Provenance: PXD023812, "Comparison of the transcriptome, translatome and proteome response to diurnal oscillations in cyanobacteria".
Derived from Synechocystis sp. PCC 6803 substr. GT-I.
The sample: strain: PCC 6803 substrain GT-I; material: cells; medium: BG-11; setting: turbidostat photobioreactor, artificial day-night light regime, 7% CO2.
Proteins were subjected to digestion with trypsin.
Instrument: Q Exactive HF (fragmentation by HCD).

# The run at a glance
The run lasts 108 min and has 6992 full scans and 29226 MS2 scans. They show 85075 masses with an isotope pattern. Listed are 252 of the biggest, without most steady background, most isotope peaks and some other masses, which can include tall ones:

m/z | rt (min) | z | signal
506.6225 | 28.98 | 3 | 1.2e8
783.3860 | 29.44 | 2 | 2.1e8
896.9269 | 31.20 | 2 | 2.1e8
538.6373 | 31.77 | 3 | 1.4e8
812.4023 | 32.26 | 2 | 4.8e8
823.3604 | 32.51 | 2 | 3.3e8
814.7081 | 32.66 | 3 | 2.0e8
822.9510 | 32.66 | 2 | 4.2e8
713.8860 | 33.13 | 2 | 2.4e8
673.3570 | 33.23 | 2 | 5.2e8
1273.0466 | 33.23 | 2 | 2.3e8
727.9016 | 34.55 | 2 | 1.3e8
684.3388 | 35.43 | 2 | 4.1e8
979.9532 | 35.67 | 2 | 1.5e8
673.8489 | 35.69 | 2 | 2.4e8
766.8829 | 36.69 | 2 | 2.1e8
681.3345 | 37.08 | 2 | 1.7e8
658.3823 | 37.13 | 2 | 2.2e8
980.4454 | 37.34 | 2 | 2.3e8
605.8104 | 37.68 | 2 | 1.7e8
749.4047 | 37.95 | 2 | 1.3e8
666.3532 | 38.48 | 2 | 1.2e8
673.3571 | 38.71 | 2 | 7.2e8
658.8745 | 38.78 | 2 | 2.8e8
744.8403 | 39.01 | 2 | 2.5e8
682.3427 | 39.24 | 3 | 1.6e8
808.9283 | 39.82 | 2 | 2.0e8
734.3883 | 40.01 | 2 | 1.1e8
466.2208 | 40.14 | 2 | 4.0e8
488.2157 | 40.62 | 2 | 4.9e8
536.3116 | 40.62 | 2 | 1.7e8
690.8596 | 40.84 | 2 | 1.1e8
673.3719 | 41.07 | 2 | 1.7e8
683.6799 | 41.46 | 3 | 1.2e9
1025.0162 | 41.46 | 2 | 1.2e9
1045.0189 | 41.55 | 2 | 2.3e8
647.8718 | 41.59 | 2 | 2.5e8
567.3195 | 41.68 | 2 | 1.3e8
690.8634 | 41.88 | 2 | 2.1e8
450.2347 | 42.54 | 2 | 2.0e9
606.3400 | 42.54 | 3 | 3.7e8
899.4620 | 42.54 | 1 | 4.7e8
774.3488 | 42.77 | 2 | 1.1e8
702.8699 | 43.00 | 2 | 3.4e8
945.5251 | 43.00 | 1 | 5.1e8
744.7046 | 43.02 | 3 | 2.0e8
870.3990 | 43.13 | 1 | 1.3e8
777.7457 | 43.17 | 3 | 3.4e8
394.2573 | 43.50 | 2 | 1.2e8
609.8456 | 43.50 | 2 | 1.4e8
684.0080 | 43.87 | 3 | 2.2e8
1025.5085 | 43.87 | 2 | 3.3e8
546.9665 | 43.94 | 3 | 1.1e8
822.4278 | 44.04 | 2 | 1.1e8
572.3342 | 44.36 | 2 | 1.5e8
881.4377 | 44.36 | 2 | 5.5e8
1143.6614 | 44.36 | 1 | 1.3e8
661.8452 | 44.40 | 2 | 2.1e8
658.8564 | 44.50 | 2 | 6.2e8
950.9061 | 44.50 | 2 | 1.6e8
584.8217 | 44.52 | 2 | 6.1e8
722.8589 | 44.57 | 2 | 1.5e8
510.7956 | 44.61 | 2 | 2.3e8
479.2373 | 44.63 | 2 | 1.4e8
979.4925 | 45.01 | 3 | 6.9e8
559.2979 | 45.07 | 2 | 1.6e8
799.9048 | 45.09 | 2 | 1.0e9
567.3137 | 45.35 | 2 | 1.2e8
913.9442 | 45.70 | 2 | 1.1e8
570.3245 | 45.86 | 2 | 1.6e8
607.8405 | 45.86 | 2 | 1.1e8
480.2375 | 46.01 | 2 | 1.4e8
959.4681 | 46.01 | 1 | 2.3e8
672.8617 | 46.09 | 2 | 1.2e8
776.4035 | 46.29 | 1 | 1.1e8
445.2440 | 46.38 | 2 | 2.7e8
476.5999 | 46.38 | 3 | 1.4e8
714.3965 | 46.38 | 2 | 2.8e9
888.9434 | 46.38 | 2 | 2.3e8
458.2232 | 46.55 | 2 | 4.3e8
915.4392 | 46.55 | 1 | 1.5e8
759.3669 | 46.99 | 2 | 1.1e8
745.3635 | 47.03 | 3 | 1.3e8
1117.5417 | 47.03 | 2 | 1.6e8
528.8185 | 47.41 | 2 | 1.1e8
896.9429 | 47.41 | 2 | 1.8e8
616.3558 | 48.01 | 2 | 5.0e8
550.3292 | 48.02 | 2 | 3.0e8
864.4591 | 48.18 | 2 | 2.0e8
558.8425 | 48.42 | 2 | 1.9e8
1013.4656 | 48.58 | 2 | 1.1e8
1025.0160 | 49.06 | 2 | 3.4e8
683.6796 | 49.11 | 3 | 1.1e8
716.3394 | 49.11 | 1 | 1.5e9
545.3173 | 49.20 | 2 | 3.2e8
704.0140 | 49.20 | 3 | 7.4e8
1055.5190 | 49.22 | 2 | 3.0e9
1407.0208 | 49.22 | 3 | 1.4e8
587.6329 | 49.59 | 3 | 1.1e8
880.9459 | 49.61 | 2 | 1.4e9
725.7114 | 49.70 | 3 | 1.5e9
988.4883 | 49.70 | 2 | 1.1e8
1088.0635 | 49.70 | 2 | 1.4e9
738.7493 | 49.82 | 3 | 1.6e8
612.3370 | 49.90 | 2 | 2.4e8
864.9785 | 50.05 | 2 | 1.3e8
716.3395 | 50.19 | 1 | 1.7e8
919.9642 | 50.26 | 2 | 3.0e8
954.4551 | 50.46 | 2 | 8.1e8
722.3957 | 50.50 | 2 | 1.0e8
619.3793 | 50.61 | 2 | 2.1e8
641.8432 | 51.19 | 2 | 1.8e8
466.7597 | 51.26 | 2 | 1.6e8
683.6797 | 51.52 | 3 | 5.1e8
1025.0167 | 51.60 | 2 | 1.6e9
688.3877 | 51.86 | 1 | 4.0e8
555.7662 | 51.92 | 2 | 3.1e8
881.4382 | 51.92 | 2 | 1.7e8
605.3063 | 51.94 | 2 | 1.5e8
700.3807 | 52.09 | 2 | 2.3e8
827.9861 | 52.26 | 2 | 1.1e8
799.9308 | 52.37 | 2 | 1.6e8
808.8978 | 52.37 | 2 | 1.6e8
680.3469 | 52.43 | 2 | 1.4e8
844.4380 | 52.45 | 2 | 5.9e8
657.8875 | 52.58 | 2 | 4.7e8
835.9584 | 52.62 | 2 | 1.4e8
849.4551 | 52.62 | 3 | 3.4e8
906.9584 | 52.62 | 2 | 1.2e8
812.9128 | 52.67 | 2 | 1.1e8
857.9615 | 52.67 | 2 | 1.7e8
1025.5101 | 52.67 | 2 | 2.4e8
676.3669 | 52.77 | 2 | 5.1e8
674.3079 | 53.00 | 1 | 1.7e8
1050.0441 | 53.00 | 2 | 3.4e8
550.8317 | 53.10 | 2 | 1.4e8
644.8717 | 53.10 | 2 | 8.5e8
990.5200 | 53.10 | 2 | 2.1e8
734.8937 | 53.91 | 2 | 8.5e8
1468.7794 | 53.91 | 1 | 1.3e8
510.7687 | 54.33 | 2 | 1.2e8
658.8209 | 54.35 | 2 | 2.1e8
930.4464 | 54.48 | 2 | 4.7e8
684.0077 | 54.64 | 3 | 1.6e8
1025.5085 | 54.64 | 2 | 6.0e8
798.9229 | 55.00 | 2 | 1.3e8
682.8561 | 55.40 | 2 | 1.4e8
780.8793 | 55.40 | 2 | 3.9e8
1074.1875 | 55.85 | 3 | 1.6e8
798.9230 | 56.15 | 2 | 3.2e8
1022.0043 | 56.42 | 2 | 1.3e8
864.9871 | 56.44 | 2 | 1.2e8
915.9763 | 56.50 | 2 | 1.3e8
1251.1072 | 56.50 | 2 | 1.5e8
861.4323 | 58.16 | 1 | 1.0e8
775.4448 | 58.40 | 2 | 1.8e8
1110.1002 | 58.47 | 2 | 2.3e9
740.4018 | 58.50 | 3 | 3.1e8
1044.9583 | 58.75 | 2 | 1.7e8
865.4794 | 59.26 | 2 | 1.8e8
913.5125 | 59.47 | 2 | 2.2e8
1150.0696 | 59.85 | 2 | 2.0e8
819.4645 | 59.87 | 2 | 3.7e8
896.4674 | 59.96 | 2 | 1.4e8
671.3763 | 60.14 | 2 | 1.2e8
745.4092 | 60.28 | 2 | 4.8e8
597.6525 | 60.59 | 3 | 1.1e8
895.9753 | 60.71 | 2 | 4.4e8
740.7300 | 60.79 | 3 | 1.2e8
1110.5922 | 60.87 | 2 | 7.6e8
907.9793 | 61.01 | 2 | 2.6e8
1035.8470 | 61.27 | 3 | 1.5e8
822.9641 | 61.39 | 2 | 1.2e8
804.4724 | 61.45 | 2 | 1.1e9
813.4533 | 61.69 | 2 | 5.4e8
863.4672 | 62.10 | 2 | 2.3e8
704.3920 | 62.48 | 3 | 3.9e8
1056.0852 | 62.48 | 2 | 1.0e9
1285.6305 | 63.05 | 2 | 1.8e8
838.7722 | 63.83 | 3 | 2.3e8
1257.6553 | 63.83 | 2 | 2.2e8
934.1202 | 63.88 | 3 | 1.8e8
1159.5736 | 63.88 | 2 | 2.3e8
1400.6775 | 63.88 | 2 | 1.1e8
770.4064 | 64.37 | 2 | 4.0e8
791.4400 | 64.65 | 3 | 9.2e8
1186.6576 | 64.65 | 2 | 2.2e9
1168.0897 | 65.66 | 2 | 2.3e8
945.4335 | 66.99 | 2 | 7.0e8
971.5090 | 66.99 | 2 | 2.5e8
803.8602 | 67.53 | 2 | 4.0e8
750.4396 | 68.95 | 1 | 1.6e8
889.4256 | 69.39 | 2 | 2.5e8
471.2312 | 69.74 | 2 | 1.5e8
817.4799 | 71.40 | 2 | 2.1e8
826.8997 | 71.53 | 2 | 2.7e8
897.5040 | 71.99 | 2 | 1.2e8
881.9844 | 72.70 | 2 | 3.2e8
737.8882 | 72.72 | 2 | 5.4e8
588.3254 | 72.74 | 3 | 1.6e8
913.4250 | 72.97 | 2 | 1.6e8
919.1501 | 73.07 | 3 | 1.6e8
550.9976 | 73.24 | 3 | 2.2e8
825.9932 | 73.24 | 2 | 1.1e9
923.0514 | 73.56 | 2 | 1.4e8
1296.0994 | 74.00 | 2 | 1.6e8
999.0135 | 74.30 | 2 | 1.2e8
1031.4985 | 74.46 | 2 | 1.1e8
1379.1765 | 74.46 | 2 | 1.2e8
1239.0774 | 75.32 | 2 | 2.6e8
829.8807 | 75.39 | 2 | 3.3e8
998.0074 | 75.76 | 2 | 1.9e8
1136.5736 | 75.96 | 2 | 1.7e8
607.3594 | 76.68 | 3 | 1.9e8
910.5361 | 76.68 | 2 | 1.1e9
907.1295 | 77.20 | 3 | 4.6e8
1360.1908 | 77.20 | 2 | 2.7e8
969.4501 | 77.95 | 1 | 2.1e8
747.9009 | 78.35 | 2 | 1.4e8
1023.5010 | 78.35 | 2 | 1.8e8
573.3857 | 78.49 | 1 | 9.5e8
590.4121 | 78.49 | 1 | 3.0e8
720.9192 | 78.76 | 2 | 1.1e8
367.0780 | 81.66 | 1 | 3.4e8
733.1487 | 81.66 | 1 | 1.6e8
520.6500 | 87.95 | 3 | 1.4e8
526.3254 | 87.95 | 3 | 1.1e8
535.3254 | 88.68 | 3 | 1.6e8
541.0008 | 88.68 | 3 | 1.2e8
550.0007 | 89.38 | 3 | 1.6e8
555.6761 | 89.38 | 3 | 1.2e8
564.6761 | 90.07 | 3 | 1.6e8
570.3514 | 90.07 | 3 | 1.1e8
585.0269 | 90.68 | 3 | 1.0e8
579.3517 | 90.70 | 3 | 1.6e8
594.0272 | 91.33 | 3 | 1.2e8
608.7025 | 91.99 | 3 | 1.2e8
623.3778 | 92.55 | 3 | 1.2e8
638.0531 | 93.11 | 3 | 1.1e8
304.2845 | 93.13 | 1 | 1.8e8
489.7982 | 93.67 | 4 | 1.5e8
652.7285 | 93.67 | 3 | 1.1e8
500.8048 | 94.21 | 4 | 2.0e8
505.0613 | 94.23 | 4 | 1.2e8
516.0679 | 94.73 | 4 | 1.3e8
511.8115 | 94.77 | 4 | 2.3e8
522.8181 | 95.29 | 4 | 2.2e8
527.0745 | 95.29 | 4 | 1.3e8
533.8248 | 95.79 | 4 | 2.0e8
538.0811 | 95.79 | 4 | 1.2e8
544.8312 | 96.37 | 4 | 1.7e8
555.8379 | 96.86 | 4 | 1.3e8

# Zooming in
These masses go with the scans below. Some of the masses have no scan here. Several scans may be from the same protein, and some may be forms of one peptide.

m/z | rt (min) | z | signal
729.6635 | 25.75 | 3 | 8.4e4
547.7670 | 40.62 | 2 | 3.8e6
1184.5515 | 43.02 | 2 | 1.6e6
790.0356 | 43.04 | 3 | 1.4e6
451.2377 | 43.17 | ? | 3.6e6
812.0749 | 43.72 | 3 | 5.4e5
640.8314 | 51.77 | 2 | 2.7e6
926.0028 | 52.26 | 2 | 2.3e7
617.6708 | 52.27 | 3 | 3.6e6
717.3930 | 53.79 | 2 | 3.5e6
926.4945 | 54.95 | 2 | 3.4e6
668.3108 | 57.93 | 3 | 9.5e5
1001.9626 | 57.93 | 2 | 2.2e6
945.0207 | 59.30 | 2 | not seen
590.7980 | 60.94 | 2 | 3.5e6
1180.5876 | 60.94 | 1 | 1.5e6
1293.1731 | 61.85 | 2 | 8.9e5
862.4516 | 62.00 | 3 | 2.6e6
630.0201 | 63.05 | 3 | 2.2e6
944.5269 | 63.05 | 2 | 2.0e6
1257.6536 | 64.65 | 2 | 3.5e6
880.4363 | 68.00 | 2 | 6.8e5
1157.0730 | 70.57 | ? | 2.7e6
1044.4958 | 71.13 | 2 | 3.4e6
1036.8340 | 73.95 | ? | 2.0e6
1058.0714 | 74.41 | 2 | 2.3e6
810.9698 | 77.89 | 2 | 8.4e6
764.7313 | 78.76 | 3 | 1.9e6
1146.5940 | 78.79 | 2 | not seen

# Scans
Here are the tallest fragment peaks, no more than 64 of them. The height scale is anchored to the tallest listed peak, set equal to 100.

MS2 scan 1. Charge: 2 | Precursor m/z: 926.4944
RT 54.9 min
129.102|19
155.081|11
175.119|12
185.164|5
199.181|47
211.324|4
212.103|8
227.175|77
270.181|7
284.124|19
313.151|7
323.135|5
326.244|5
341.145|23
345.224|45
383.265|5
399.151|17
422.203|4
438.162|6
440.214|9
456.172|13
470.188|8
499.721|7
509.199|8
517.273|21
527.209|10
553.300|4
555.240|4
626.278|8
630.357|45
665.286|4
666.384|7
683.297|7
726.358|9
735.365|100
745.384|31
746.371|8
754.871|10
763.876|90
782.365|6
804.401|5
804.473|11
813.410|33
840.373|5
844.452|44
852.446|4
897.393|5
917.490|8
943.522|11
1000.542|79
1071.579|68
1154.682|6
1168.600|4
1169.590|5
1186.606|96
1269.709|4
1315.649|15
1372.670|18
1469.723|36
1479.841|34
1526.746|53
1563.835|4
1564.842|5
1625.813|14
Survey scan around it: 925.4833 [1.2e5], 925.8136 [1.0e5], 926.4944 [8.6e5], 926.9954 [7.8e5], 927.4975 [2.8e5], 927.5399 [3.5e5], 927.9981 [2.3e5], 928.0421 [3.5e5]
ID: ILVGPGEN[Deamidated]AGVVDLGDGLR, probability 0.99
Source protein: Phosphoribosylformylglycinamidine synthase subunit PurL (purL, P72644)
Fragment assignments: 155.081: GP internal; 175.119: y1; 199.181: a2; 212.103: GPG internal; 227.175: b2; 270.181: LVG internal; 284.124: PGE internal; 326.244: b3; 341.145: GPGE internal; 345.224: y3; 383.265: b4; 399.151: PGEN[Deamidated] internal; 470.188: PGEN[Deamidated]A internal; 517.273: y5; 527.209: PGEN[Deamidated]AG internal; 630.357: y6; 666.384: b7; 726.358: y15-18(2+); 735.365: y15(2+); 745.384: y7; 754.871: y16-18(2+); 763.876: y16(2+); 804.401: y17-18(2+); 813.410: y17(2+); 844.452: y8; 852.446: b9; 917.490: prec-18(2+); 943.522: y9; 1000.542: y10; 1071.579: y11; 1168.600: y12-18; 1169.590: y12-17; 1186.606: y12; 1315.649: y13; 1372.670: y14; 1469.723: y15; 1526.746: y16; 1625.813: y17

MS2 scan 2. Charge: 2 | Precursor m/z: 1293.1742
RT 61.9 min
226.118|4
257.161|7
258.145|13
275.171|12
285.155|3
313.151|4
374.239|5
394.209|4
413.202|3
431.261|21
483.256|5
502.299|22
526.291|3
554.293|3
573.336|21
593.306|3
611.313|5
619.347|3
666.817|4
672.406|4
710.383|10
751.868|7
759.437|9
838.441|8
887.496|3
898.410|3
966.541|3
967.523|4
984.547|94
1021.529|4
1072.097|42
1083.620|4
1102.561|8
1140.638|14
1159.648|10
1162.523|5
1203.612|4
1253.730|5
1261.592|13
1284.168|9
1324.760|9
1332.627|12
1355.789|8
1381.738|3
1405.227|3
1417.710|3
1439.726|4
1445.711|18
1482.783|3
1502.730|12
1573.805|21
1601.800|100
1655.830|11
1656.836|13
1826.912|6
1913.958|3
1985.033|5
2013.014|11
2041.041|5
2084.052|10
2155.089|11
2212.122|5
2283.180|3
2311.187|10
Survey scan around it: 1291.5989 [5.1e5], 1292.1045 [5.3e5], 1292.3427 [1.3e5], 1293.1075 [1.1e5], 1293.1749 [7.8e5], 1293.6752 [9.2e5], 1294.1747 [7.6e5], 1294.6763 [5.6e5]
ID: TEVTLPYDIIHVTPPMSAPDFIK picked at isotope +1, probability 0.50; or another sequence or form, probability 0.50
Source protein: Slr0876 protein (slr0876, P73556), if the peptide is right
Fragment assignments: 413.202: b4-18; 526.291: b5-18; 593.306: y11-18(2+); 619.347: y5; 1102.561: y10; 1203.612: y11; 1284.168: prec-17(2+); 1381.738: b12; 1439.726: y13; 1482.783: b13; 2041.041: y18

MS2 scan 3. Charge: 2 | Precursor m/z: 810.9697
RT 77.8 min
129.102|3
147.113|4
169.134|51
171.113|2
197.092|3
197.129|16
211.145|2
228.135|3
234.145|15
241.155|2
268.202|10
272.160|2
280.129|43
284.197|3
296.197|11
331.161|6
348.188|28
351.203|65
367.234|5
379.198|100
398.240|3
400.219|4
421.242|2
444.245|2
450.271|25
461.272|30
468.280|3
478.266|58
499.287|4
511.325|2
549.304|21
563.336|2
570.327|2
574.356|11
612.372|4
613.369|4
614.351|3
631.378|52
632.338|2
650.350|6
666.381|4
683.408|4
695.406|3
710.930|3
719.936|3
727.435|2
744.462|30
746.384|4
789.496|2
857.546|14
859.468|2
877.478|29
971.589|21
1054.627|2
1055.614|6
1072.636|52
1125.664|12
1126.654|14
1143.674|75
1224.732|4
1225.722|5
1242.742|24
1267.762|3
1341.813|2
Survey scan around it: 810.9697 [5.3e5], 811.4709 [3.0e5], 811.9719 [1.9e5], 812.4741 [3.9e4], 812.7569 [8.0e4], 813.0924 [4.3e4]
ID: [Gln->pyro-Glu]-QAPVVATNLLGLLNSK, probability 0.99
Source protein: Slr0876 protein (slr0876, P73556)
Fragment assignments: 129.102: y1-18; 147.113: y1; 169.134: PV-28 internal; 171.113: VA internal; 197.129: PV internal; 228.135: NL internal; 234.145: y2; 272.160: VAT internal; 280.129: b3; 284.197: LLG internal; 296.197: PVV internal; 331.161: y3-17; 348.188: y3; 351.203: a4; 367.234: APVV internal; 379.198: b4; 398.240: NLLG internal; 400.219: ATNL internal; 444.245: y4-17; 450.271: a5; 461.272: y4; 468.280: PVVAT internal; 478.266: b5; 549.304: b6; 563.336: y11-18(2+); 574.356: y5; 613.369: y6-18; 614.351: y6-17; 631.378: y6; 632.338: b7-18; 650.350: b7; 710.930: y14-18(2+); 719.936: y14(2+); 727.435: y7-17; 744.462: y7; 746.384: b8-18; 857.546: y8; 859.468: b9-18; 877.478: b9; 971.589: y9; 1054.627: y10-18; 1055.614: y10-17; 1072.636: y10; 1125.664: y11-18; 1126.654: y11-17; 1143.674: y11; 1224.732: y12-18; 1225.722: y12-17; 1242.742: y12; 1341.813: y13

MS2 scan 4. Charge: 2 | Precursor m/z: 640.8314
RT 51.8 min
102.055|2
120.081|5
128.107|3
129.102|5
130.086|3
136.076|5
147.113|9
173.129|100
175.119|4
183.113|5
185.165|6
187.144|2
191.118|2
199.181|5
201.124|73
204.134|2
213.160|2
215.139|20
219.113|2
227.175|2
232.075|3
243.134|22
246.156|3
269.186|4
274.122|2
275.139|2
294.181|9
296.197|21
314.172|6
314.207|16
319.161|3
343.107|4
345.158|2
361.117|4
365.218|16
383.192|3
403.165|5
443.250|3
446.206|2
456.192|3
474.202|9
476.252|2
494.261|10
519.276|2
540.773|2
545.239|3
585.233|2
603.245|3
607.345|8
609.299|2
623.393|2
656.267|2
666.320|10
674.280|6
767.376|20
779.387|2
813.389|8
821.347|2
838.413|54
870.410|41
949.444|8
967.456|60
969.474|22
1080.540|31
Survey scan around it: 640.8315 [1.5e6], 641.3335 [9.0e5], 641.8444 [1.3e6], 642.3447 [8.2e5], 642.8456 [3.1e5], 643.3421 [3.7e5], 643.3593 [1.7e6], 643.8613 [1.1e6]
ID: SLIEAC[Carbamidomethyl]LEAFK, probability 0.99
Source protein: Phosphoribosylformylglycinamidine synthase subunit PurL (purL, P72644)
Fragment assignments: 102.055: E immonium; 120.081: F immonium; 129.102: y1-18; 130.086: y1-17; 147.113: y1; 173.129: a2; 183.113: b2-18; 191.118: AF-28 internal; 199.181: LI-28 internal; 201.124: b2; 215.139: IE-28 internal; 219.113: AF internal; 227.175: LI internal; 232.075: AC[Carbamidomethyl] internal; 243.134: IE internal; 274.122: C[Carbamidomethyl]L internal; 294.181: y2; 296.197: b3-18; 314.172: IEA internal; 314.207: b3; 343.107: EAC[Carbamidomethyl]-18 internal; 345.158: AC[Carbamidomethyl]L internal; 361.117: EAC[Carbamidomethyl] internal; 365.218: y3; 403.165: C[Carbamidomethyl]LE internal; 443.250: b4; 474.202: IEAC[Carbamidomethyl] internal; 476.252: y4-18; 494.261: y4; 540.773: y9(2+); 607.345: y5; 767.376: y6; 838.413: y7; 949.444: y8-18; 967.456: y8; 969.474: b9-18; 1080.540: y9

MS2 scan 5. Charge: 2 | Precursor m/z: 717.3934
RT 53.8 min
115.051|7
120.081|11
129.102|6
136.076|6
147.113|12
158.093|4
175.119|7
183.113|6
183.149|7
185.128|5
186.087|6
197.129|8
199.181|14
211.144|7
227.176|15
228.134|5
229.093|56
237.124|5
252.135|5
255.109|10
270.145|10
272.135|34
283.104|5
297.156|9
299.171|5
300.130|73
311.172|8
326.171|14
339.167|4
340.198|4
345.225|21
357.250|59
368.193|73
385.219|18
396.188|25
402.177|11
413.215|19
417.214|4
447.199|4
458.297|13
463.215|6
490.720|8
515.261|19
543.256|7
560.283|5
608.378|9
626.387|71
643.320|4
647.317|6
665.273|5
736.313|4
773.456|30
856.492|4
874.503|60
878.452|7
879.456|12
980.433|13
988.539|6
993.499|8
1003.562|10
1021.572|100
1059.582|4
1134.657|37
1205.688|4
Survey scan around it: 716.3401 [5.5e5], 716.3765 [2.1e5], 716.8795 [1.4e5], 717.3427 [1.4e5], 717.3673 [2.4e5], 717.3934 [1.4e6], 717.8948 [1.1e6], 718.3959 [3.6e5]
ID: GGNALFTFPATPIK, probability 0.99
Source protein: Slr0876 protein (slr0876, P73556)
Fragment assignments: 115.051: b2; 120.081: F immonium; 129.102: y1-18; 147.113: y1; 158.093: NA-28 internal; 183.149: PI-28 internal; 185.128: AL internal; 186.087: NA internal; 211.144: PI internal; 229.093: b3; 252.135: PAT-18 internal; 270.145: PAT internal; 272.135: a4; 283.104: b4-17; 299.171: NAL internal; 300.130: b4; 357.250: y3; 385.219: a5; 396.188: b5-17; 413.215: b5; 417.214: TFPA internal; 458.297: y4; 543.256: b6-17; 560.283: b6; 608.378: y6-18; 626.387: y6; 643.320: b7-18; 773.456: y7; 856.492: y8-18; 874.503: y8; 1003.562: y9-18; 1021.572: y9; 1134.657: y10; 1205.688: y11

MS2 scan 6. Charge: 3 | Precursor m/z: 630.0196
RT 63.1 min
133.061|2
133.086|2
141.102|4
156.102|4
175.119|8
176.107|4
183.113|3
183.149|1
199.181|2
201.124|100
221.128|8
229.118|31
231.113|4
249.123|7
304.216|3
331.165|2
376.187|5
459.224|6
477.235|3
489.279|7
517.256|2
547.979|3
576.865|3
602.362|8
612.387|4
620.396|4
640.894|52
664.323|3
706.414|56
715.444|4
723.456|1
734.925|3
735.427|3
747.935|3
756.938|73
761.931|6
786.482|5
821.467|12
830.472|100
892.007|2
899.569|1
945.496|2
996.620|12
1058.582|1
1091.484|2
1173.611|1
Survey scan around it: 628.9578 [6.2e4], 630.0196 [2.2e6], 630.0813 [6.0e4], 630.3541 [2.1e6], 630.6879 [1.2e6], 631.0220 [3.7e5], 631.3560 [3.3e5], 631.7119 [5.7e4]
ID: DIFTMGARPIAILNSLR, probability 0.99
Source protein: Phosphoribosylformylglycinamidine synthase subunit PurL (purL, P72644)
Fragment assignments: 175.119: y1; 201.124: a2; 221.128: FT-28 internal; 229.118: b2; 231.113: FT-18 internal; 249.123: FT internal; 376.187: b3; 459.224: b4-18; 477.235: b4; 489.279: y4; 576.865: y10(2+); 602.362: y5; 612.387: y11(2+); 640.894: y12(2+); 706.414: y13(2+); 715.444: y6; 747.935: y14-18(2+); 756.938: y14(2+); 786.482: y7; 821.467: y15-18(2+); 830.472: y15(2+); 899.569: y8; 996.620: y9; 1173.611: b11

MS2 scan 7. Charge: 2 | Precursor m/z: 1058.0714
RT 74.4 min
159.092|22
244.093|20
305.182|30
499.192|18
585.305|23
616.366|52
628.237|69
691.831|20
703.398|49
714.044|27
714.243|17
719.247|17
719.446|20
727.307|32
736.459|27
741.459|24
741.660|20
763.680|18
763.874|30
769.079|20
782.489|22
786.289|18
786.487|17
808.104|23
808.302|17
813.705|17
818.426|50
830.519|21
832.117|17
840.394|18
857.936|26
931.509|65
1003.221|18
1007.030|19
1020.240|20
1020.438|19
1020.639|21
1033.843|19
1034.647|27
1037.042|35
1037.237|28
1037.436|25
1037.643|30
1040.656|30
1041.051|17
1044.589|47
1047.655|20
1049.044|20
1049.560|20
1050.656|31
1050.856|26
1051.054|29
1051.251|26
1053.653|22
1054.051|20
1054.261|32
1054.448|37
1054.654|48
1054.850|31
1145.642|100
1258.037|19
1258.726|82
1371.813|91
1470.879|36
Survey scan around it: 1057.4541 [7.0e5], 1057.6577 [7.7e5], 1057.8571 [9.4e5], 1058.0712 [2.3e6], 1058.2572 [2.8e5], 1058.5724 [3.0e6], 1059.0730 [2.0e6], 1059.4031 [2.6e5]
ID: QSWNEVLLTLLDSPTIASK, probability 0.99
Source protein: Phosphoribosylformylglycinamidine synthase subunit PurL (purL, P72644)
Fragment assignments: 159.092: W immonium; 244.093: NE internal; 305.182: y3; 499.192: b4-17; 616.366: y6; 628.237: b5-17; 703.398: y7; 727.307: b6-17; 818.426: y8; 840.394: b7-17; 931.509: y9; 1044.589: y10; 1049.560: prec-17(2+); 1145.642: y11; 1258.726: y12; 1371.813: y13; 1470.879: y14

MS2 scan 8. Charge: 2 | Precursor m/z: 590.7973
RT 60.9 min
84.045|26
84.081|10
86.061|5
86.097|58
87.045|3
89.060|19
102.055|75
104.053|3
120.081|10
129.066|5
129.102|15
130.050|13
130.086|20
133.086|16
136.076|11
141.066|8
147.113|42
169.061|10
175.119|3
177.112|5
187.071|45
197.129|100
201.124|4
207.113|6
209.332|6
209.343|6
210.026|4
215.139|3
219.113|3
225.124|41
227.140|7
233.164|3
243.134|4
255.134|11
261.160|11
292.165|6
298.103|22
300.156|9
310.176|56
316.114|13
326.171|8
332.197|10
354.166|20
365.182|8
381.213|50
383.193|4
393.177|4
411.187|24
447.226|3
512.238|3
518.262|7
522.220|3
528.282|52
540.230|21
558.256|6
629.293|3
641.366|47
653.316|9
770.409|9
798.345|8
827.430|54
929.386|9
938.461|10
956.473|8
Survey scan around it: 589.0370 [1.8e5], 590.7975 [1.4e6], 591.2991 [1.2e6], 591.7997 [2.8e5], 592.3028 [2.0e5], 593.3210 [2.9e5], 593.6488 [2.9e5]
ID: [Gln->pyro-Glu]-QLEGELFAYK, probability 0.99
Source protein: Slr6012 protein (slr6012, Q6YRT3)
Fragment assignments: 84.045: a1; 84.081: K-17 immonium; 86.097: L/I immonium; 102.055: E immonium; 120.081: F immonium; 129.102: y1-18; 130.086: y1-17; 136.076: Y immonium; 147.113: y1; 169.061: EG-18 internal; 187.071: EG internal; 197.129: a2; 207.113: b2-18; 215.139: LE-28 internal; 219.113: FA internal; 225.124: b2; 233.164: LF-28 internal; 243.134: LE internal; 261.160: LF internal; 292.165: y2-18; 298.103: EGE-18 internal; 300.156: LEG internal; 310.176: y2; 316.114: EGE internal; 326.171: a3; 332.197: LFA internal; 354.166: b3; 381.213: y3; 383.193: a4; 393.177: b4-18; 411.187: b4; 447.226: GELF internal; 512.238: a5; 522.220: b5-18; 528.282: y4; 540.230: b5; 641.366: y5; 653.316: b6; 770.409: y6; 827.430: y7; 938.461: y8-18; 956.473: y8

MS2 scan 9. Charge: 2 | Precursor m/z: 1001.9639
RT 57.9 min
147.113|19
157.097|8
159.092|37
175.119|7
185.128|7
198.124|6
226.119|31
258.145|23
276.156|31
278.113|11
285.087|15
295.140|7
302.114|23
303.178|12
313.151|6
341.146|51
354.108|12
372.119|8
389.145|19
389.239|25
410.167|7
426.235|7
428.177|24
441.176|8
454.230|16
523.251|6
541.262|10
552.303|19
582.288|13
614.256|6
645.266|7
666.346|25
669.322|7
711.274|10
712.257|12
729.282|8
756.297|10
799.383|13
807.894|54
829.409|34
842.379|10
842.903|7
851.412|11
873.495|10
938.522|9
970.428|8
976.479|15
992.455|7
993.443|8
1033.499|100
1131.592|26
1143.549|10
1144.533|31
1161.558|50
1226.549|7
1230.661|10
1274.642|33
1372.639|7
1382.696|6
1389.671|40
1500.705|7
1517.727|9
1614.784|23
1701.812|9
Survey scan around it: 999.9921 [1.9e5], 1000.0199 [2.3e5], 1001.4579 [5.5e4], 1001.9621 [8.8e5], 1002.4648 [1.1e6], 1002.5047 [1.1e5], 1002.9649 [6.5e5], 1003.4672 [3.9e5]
ID: WDSPQDLQGFYNYIEK, probability 0.99
Source protein: Slr6012 protein (slr6012, Q6YRT3)
Fragment assignments: 147.113: y1; 159.092: W immonium; 198.124: PQ-28 internal; 226.119: PQ internal; 258.145: y2-18; 276.156: y2; 278.113: YN internal; 295.140: SPQ-18 internal; 302.114: b2; 313.151: SPQ internal; 341.146: PQD internal; 389.145: b3; 389.239: y3; 428.177: DSPQ internal; 441.176: YNY internal; 454.230: PQDL internal; 552.303: y4; 582.288: PQDLQ internal; 614.256: b5; 666.346: y5; 711.274: b6-18; 712.257: b6-17; 729.282: b6; 799.383: y13-17(2+); 807.894: y13(2+); 829.409: y6; 842.903: y14-17(2+); 851.412: y14(2+); 970.428: b8; 976.479: y7; 993.443: prec-17(2+); 1033.499: y8; 1143.549: y9-18; 1144.533: y9-17; 1161.558: y9; 1274.642: y10; 1372.639: y11-17; 1389.671: y11; 1500.705: y12-17; 1517.727: y12; 1614.784: y13; 1701.812: y14

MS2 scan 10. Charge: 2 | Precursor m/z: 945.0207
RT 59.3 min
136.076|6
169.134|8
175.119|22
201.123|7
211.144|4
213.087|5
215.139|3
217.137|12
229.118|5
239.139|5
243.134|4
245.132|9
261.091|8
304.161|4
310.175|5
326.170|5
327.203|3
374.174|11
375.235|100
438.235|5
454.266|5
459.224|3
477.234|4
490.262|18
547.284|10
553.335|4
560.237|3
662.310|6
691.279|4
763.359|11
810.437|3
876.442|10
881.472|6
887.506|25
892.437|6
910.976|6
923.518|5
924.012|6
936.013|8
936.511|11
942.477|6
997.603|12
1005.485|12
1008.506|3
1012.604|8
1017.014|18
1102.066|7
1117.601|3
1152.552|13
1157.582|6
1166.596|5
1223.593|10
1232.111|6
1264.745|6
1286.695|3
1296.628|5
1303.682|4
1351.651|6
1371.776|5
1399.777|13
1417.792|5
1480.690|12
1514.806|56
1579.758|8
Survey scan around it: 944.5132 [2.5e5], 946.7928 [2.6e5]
Compared with scan 6, the neutral mass is about 0.99 Da heavier. Recurring here: that scan's b2, b4 and y1. Moved by the same mass: that scan's y4 to 490.262, y9 to 997.603.
ID: DIFTMGARPIAILN[Deamidated]SLR, probability 0.99
Source protein: Phosphoribosylformylglycinamidine synthase subunit PurL (purL, P72644)
Fragment assignments: 175.119: y1; 201.123: a2; 211.144: PI internal; 229.118: b2; 375.235: y3; 459.224: b4-18; 477.234: b4; 490.262: y4; 887.506: y16(2+); 892.437: b8; 936.013: prec-18(2+); 936.511: prec-17(2+); 997.603: y9; 1264.745: y12-17; 1286.695: b12; 1371.776: a13; 1399.777: b13; 1514.806: b14

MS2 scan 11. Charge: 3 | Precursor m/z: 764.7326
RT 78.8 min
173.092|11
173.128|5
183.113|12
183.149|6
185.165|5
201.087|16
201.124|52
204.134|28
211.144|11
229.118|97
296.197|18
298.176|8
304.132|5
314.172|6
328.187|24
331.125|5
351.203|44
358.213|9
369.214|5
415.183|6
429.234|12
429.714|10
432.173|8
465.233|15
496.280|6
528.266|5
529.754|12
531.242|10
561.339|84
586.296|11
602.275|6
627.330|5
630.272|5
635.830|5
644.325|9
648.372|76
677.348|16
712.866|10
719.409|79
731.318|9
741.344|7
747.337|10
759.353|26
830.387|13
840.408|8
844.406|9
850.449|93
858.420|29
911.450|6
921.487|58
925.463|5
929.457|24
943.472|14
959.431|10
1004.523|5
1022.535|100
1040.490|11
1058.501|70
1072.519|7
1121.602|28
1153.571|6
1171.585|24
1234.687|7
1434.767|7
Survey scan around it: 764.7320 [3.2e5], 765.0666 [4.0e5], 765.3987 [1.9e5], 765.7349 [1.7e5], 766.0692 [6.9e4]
ID: VEVTSQDVAELVTAMASPLFGK, probability 0.99
Source protein: Short-chain alcohol dehydrogenase family (slr1208, P73359)
Fragment assignments: 173.092: TA internal; 183.149: PL-28 internal; 201.087: AE internal; 201.124: a2; 204.134: y2; 211.144: PL internal; 229.118: b2; 298.176: SPL internal; 304.132: TAM internal; 314.172: AEL internal; 328.187: b3; 331.125: SQD internal; 351.203: y3; 358.213: PLF internal; 369.214: ASPL internal; 415.183: DVAE internal; 429.234: b4; 432.173: TSQD internal; 561.339: y5; 644.325: b6; 648.372: y6; 719.409: y7; 741.344: b7-18; 759.353: b7; 840.408: b8-18; 850.449: y8; 858.420: b8; 911.450: b9-18; 921.487: y9; 929.457: b9; 1004.523: y10-18; 1022.535: y10; 1040.490: b10-18; 1058.501: b10; 1121.602: y11; 1153.571: b11-18; 1171.585: b11; 1234.687: y12; 1434.767: y14

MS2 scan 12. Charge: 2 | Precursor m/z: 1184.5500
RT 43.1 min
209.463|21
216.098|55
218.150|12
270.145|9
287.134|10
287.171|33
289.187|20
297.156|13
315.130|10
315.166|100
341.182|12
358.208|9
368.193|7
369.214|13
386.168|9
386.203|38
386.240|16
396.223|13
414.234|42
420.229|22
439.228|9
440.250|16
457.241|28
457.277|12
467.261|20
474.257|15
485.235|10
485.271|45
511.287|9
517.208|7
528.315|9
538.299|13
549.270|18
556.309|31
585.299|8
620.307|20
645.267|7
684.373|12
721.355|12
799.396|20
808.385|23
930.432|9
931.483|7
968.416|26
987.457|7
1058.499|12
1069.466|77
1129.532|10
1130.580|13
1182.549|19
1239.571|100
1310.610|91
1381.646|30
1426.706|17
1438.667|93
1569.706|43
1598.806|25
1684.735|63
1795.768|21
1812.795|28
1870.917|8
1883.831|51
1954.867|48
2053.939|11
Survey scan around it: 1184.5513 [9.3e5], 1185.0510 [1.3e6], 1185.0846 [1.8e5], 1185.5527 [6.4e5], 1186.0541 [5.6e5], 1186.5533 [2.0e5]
ID: SGAVVAAQDMGAAGITC[Carbamidomethyl]STAEMAAK, probability 0.99
Source protein: Phosphoribosylformylglycinamidine synthase subunit PurL (purL, P72644)
Fragment assignments: 216.098: b3; 218.150: y2; 287.171: a4; 289.187: y3; 297.156: b4-18; 315.130: AQD internal; 315.166: b4; 386.168: AAQD internal; 386.240: a5; 396.223: b5-18; 414.234: b5; 420.229: y4; 457.277: a6; 467.261: b6-18; 485.271: b6; 528.315: a7; 538.299: b7-18; 549.270: y5; 556.309: b7; 620.307: y6; 684.373: b8; 721.355: y7; 799.396: b9; 808.385: y8; 930.432: b10; 968.416: y9; 987.457: b11; 1058.499: b12; 1069.466: y10; 1129.532: b13; 1182.549: y11; 1239.571: y12; 1310.610: y13; 1381.646: y14; 1438.667: y15; 1569.706: y16; 1684.735: y17; 1795.768: y18-17; 1812.795: y18; 1883.831: y19; 1954.867: y20; 2053.939: y21

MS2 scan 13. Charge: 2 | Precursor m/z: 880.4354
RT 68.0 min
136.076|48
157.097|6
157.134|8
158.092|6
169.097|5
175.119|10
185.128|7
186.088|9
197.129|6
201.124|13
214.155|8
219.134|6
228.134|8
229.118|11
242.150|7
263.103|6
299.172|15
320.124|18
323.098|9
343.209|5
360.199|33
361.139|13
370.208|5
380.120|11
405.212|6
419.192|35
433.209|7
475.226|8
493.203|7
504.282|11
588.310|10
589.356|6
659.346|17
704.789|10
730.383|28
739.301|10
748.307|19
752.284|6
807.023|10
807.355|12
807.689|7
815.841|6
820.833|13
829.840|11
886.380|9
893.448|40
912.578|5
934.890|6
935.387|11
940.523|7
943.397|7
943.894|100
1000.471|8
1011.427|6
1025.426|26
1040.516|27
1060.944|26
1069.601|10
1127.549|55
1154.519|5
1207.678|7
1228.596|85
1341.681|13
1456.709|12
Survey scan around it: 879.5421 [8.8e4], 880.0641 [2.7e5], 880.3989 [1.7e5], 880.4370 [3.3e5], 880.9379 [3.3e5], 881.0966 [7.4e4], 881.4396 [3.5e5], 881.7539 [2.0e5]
ID: VGFDITSFYAALDGQR, probability 0.99
Source protein: Slr6056 protein (slr6056, Q6YRU8)
Fragment assignments: 136.076: Y immonium; 157.097: b2; 157.134: AL-28 internal; 158.092: y1-17; 175.119: y1; 185.128: AL internal; 186.088: GQ internal; 201.124: DI-28 internal; 229.118: DI internal; 263.103: FD internal; 320.124: GFD internal; 360.199: y3; 419.192: b4; 433.209: GFDI internal; 475.226: y4; 588.310: y5; 659.346: y6; 730.383: y7; 893.448: y8; 1040.516: y9; 1127.549: y10; 1228.596: y11; 1341.681: y12; 1456.709: y13

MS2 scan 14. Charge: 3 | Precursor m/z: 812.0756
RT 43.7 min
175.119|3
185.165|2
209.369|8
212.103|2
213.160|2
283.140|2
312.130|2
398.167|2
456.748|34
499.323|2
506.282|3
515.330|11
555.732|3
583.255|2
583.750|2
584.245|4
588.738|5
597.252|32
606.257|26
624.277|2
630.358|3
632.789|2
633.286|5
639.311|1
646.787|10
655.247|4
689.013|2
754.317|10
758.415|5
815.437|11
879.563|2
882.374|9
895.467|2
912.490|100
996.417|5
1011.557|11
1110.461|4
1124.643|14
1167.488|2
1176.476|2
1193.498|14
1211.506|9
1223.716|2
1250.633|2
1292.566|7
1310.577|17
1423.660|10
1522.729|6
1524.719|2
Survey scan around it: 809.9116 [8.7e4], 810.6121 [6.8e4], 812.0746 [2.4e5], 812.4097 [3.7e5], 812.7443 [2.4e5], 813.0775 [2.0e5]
ID: [Gln->pyro-Glu]-QYDHQVQNNTVIVPGGADAAVVR, probability 0.99
Source protein: Phosphoribosylformylglycinamidine synthase subunit PurL (purL, P72644)
Fragment assignments: 175.119: y1; 185.165: VI-28 internal; 212.103: PGG internal; 213.160: VI internal; 283.140: PGGA internal; 398.167: PGGAD internal; 456.748: y10(2+); 506.282: y11(2+); 515.330: y5; 555.732: b9(2+); 597.252: b10-18(2+); 606.257: b10(2+); 630.358: y6; 646.787: b11-18(2+); 655.247: b5; 754.317: b6; 758.415: y8; 815.437: y9; 882.374: b7; 895.467: y10-17; 912.490: y10; 996.417: b8; 1011.557: y11; 1110.461: b9; 1124.643: y12; 1193.498: b10-18; 1211.506: b10; 1223.716: y13; 1292.566: b11-18; 1310.577: b11; 1423.660: b12; 1522.729: b13

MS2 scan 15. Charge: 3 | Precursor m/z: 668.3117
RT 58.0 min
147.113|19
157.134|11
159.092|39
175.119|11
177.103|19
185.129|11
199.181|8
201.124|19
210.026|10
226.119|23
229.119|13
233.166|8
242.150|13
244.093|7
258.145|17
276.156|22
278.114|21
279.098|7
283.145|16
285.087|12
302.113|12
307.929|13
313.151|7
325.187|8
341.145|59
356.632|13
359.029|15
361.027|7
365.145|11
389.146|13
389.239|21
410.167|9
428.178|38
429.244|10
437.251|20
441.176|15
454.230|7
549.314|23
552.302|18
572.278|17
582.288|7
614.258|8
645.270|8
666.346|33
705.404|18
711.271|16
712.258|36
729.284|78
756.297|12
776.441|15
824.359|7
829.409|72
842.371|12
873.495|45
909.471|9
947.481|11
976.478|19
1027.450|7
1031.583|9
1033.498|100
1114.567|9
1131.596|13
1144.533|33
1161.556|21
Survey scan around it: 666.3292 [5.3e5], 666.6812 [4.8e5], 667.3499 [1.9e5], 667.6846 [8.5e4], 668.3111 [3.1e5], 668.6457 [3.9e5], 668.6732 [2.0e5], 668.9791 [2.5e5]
Same neutral mass as scan 9, at another charge and at about the same time. The peaks in common include that scan's y2, y3, y4, y5, y6, y7, y8 and y9.
ID: WDSPQDLQGFYNYIEK, probability 0.99
Source protein: Slr6012 protein (slr6012, Q6YRT3)
Fragment assignments: 147.113: y1; 159.092: W immonium; 201.124: DL-28 internal; 226.119: PQ internal; 229.119: DL internal; 242.150: LQ internal; 244.093: QD internal; 258.145: y2-18; 276.156: y2; 278.114: YN internal; 302.113: b2; 313.151: SPQ internal; 341.145: PQD internal; 389.146: b3; 389.239: y3; 428.178: DSPQ internal; 441.176: YNY internal; 454.230: PQDL internal; 552.302: y4; 572.278: y9-18(2+); 582.288: PQDLQ internal; 614.258: b5; 666.346: y5; 711.271: b6-18; 712.258: b6-17; 729.284: b6; 824.359: b7-18; 829.409: y6; 842.371: b7; 976.478: y7; 1027.450: b9; 1033.498: y8; 1144.533: y9-17; 1161.556: y9

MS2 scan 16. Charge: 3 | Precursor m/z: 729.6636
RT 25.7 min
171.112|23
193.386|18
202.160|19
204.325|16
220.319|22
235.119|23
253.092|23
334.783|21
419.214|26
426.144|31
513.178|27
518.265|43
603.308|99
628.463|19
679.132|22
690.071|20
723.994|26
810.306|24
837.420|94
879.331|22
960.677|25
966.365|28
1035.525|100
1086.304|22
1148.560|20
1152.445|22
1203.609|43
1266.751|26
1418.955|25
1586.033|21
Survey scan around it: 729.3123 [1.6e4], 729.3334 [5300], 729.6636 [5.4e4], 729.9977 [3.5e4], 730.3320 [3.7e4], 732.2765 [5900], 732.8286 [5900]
ID: [Acetyl]-MHDSPEASSPAPTPHPETTR, probability 0.90
Source protein: Mannose-6-phosphate isomerase (manA, P73377)
Fragment assignments: 235.119: PH internal; 253.092: HD internal; 419.214: y7(2+); 426.144: b3; 513.178: b4; 518.265: y9(2+); 603.308: y5; 723.994: prec-17(3+); 810.306: b7; 837.420: y7; 879.331: b8-18; 966.365: b9-18; 1035.525: y9; 1203.609: y11

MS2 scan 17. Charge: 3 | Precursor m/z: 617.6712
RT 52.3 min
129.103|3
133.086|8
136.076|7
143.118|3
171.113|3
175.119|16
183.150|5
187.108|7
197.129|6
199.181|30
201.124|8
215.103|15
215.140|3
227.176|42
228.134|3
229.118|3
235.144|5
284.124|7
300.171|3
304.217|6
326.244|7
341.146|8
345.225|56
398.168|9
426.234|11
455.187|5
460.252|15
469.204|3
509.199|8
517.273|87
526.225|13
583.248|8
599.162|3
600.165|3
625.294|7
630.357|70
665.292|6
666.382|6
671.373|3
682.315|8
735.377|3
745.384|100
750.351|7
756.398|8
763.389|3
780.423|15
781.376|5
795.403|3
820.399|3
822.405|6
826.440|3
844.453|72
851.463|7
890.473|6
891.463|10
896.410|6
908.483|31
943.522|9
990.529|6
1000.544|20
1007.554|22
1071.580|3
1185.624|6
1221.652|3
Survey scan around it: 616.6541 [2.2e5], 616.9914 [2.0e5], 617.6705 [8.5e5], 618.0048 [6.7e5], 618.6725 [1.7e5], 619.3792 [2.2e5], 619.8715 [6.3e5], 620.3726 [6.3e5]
Compared with scan 1, this peptide measures about 0.98 Da lighter. Recurring here: scan 1's y3, y5, y6, y7, y8, y9, y10 and y11. Shifted by that mass, divided by the ion's charge: that scan's b9 to 851.463, y12 to 1185.624, y16(2+) to 763.389.
ID: ILVGPGENAGVVDLGDGLR, probability 0.99
Source protein: Phosphoribosylformylglycinamidine synthase subunit PurL (purL, P72644)
Fragment assignments: 143.118: LG-28 internal; 171.113: LG internal; 175.119: y1; 187.108: VD-28 internal; 199.181: a2; 201.124: DL-28 internal; 215.103: VD internal; 227.176: b2; 228.134: AGV internal; 229.118: DL internal; 284.124: PGE internal; 326.244: b3; 341.146: GPGE internal; 345.225: y3; 398.168: PGEN internal; 460.252: y4; 469.204: PGENA internal; 517.273: y5; 526.225: PGENAG internal; 630.357: y6; 666.382: b7; 745.384: y7; 763.389: y16(2+); 780.423: b8; 826.440: y8-18; 844.453: y8; 851.463: b9; 890.473: b10-18; 891.463: b10-17; 908.483: b10; 943.522: y9; 990.529: b11-17; 1000.544: y10; 1007.554: b11; 1071.580: y11; 1185.624: y12; 1221.652: b13

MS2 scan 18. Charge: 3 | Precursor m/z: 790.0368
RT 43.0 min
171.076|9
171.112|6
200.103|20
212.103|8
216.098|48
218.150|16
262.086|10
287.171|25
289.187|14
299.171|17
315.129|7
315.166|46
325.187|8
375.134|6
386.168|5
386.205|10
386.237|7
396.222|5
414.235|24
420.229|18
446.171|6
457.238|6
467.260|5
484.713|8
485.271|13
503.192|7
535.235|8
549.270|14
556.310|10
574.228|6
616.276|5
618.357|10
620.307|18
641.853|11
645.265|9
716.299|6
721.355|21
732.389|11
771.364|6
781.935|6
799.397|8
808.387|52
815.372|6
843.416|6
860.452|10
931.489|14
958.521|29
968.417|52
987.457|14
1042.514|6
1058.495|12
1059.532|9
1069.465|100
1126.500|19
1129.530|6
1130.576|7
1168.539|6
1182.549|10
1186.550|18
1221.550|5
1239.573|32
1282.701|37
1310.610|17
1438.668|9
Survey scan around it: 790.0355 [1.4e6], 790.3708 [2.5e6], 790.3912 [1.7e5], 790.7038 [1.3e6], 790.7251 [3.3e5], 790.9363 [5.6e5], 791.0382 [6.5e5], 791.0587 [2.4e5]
Same neutral mass as scan 12, in a different charge state and at about the same time. The peaks in common include that scan's y7, y8, y9, y10, y11, y12, y13 and y15.
ID: SGAVVAAQDMGAAGITC[Carbamidomethyl]STAEMAAK, probability 0.99
Source protein: Phosphoribosylformylglycinamidine synthase subunit PurL (purL, P72644)
Fragment assignments: 171.112: AV internal; 200.103: AQ internal; 216.098: b3; 218.150: y2; 262.086: TC[Carbamidomethyl] internal; 287.171: a4; 289.187: y3; 315.129: AQD internal; 315.166: b4; 375.134: QDM internal; 386.168: AAQD internal; 386.237: a5; 396.222: b5-18; 414.235: b5; 420.229: y4; 446.171: AQDM internal; 467.260: b6-18; 484.713: y9(2+); 485.271: b6; 535.235: y10(2+); 549.270: y5; 556.310: b7; 620.307: y6; 721.355: y7; 799.397: b9; 808.387: y8; 968.417: y9; 987.457: b11; 1058.495: b12; 1069.465: y10; 1129.530: b13; 1168.539: b14-18; 1182.549: y11; 1186.550: b14; 1221.550: y12-18; 1239.573: y12; 1310.610: y13; 1438.668: y15

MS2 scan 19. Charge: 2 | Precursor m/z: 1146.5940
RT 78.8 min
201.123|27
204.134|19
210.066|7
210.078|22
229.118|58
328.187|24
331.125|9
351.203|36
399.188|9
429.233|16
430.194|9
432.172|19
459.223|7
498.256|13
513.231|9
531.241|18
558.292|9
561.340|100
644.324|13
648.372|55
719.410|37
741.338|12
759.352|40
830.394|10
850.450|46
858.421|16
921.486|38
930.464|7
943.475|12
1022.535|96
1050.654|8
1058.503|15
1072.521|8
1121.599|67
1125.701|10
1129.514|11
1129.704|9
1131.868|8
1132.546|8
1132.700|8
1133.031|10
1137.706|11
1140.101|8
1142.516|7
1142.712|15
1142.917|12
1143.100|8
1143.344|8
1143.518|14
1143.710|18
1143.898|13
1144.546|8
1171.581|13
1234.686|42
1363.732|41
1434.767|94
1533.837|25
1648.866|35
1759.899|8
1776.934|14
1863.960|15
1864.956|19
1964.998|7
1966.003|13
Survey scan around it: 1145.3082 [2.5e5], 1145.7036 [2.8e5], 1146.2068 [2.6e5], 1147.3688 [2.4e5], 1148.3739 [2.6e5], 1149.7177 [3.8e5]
The same neutral mass as scan 11, at another charge and at about the same time. Shared peaks include scan 11's y6, y7, y8, y9, y10, y11, y12 and y14.
ID: VEVTSQDVAELVTAMASPLFGK, probability 0.99
Source protein: Short-chain alcohol dehydrogenase family (slr1208, P73359)
Fragment assignments: 201.123: a2; 204.134: y2; 229.118: b2; 328.187: b3; 331.125: SQD internal; 351.203: y3; 429.233: b4; 430.194: SQDV internal; 432.172: TSQD internal; 498.256: b5-18; 561.340: y5; 644.324: b6; 648.372: y6; 719.410: y7; 741.338: b7-18; 759.352: b7; 850.450: y8; 858.421: b8; 921.486: y9; 1022.535: y10; 1058.503: b10; 1121.599: y11; 1171.581: b11; 1234.686: y12; 1363.732: y13; 1434.767: y14; 1533.837: y15; 1648.866: y16; 1759.899: y17-17; 1776.934: y17; 1863.960: y18; 1864.956: y18 isotope; 1964.998: y19; 1966.003: y19 isotope

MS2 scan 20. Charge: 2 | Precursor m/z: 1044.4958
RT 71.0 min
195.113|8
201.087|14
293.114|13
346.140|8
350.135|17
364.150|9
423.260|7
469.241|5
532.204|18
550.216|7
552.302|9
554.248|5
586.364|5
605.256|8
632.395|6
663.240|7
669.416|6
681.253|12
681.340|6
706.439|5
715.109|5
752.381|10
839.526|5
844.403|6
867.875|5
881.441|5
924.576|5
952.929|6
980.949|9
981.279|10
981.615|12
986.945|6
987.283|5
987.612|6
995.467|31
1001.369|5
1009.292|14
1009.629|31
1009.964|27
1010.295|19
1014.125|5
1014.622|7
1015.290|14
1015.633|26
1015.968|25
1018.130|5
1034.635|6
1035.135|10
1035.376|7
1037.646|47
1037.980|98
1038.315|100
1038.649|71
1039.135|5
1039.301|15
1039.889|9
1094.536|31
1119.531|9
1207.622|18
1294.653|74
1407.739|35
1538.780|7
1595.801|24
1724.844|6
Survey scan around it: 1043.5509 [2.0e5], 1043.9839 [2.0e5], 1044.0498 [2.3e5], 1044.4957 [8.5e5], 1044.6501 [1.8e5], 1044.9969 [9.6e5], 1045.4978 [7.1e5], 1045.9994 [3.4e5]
ID: EAYEGMISLVNEAEEYLK, probability 0.99
Source protein: Short-chain alcohol dehydrogenase family (slr1208, P73359)
Fragment assignments: 201.087: b2; 346.140: b3-18; 350.135: YEG internal; 364.150: b3; 423.260: y3; 532.204: b5-18; 550.216: b5; 552.302: y4; 663.240: b6-18; 681.253: b6; 681.340: y5; 752.381: y6; 995.467: y8; 1094.536: y9; 1207.622: y10; 1294.653: y11; 1407.739: y12; 1538.780: y13; 1595.801: y14; 1724.844: y15

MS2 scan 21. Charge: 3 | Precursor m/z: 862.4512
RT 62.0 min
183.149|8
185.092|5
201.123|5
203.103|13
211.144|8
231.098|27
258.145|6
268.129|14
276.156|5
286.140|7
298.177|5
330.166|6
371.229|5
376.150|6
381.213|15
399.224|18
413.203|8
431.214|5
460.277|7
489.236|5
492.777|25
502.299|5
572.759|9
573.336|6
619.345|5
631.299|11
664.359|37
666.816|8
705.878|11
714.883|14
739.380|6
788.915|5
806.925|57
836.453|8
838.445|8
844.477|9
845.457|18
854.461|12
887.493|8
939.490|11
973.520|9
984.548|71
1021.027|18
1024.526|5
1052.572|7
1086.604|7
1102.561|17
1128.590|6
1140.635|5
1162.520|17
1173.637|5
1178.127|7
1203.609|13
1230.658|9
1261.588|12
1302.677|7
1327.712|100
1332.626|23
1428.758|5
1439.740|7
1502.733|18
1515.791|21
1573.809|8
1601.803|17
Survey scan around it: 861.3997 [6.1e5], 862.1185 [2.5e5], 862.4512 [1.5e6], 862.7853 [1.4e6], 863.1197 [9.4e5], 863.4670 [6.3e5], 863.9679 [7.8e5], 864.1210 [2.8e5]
ID: TEVTLPYDIIHVTPPMSAPDFIK picked at isotope +1, probability 0.90
Source protein: Slr0876 protein (slr0876, P73556)
Fragment assignments: 203.103: a2; 231.098: b2; 330.166: b3; 413.203: b4-18; 431.214: b4; 619.345: y5; 1021.027: y18(2+); 1102.561: y10; 1203.609: y11; 1302.677: y12; 1439.740: y13

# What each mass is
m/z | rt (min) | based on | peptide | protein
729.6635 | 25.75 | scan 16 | [Acetyl]-MHDSPEASSPAPTPHPETTR | manA
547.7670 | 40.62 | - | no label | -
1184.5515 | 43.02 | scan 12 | SGAVVAAQDMGAAGITC[Carbamidomethyl]STAEMAAK | purL
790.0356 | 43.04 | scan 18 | SGAVVAAQDMGAAGITC[Carbamidomethyl]STAEMAAK | purL
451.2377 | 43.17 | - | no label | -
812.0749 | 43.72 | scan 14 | [Gln->pyro-Glu]-QYDHQVQNNTVIVPGGADAAVVR | purL
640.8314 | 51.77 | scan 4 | SLIEAC[Carbamidomethyl]LEAFK | purL
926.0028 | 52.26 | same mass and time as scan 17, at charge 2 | ILVGPGENAGVVDLGDGLR | purL
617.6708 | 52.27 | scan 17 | ILVGPGENAGVVDLGDGLR | purL
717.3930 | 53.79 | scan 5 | GGNALFTFPATPIK | Slr0876 protein (P73556)
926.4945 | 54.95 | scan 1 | ILVGPGEN[Deamidated]AGVVDLGDGLR | purL
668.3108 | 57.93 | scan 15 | WDSPQDLQGFYNYIEK | Slr6012 protein (Q6YRT3)
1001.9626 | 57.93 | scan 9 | WDSPQDLQGFYNYIEK | Slr6012 protein (Q6YRT3)
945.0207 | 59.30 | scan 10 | DIFTMGARPIAILN[Deamidated]SLR | purL
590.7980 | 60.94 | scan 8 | [Gln->pyro-Glu]-QLEGELFAYK | Slr6012 protein (Q6YRT3)
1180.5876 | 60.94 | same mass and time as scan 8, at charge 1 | [Gln->pyro-Glu]-QLEGELFAYK | Slr6012 protein (Q6YRT3)
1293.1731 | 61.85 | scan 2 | TEVTLPYDIIHVTPPMSAPDFIK picked at isotope +1 (only a guess) | Slr0876 protein (P73556), if the peptide is right
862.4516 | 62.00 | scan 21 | TEVTLPYDIIHVTPPMSAPDFIK picked at isotope +1 | Slr0876 protein (P73556)
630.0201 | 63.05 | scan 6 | DIFTMGARPIAILNSLR | purL
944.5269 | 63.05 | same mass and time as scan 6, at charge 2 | DIFTMGARPIAILNSLR | purL
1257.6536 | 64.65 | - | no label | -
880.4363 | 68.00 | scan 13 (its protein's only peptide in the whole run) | VGFDITSFYAALDGQR | Slr6056 protein (Q6YRU8) (rests on one peptide)
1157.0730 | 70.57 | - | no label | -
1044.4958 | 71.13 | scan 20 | EAYEGMISLVNEAEEYLK | Short-chain alcohol dehydrogenase family (P73359)
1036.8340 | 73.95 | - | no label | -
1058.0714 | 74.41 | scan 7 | QSWNEVLLTLLDSPTIASK | purL
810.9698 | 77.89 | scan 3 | [Gln->pyro-Glu]-QAPVVATNLLGLLNSK | Slr0876 protein (P73556)
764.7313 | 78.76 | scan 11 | VEVTSQDVAELVTAMASPLFGK | Short-chain alcohol dehydrogenase family (P73359)
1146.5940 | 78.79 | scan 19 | VEVTSQDVAELVTAMASPLFGK | Short-chain alcohol dehydrogenase family (P73359)

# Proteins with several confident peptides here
- Scans 1, 4, 6, 7, 10, 12, 14, 17 and 18: 6 peptides of Phosphoribosylformylglycinamidine synthase subunit PurL (purL, P72644). These scans cover residues 66-84, 114-130, 246-281, 411-429 and 435-457 of its 768 residues.
- Scans 3, 5 and 21: 3 peptides of Slr0876 protein (slr0876, P73556). These scans cover residues 149-162, 243-265 and 313-328 of its 409 residues. Scan 2 may belong here too.
- Scans 8, 9 and 15: 2 peptides of Slr6012 protein (slr6012, Q6YRT3). These scans cover residues 168-177 and 454-469 of its 730 residues.
- Scans 11, 19 and 20: 2 peptides of Short-chain alcohol dehydrogenase family (slr1208, P73359). These scans cover residues 204-221 and 620-641 of its 657 residues.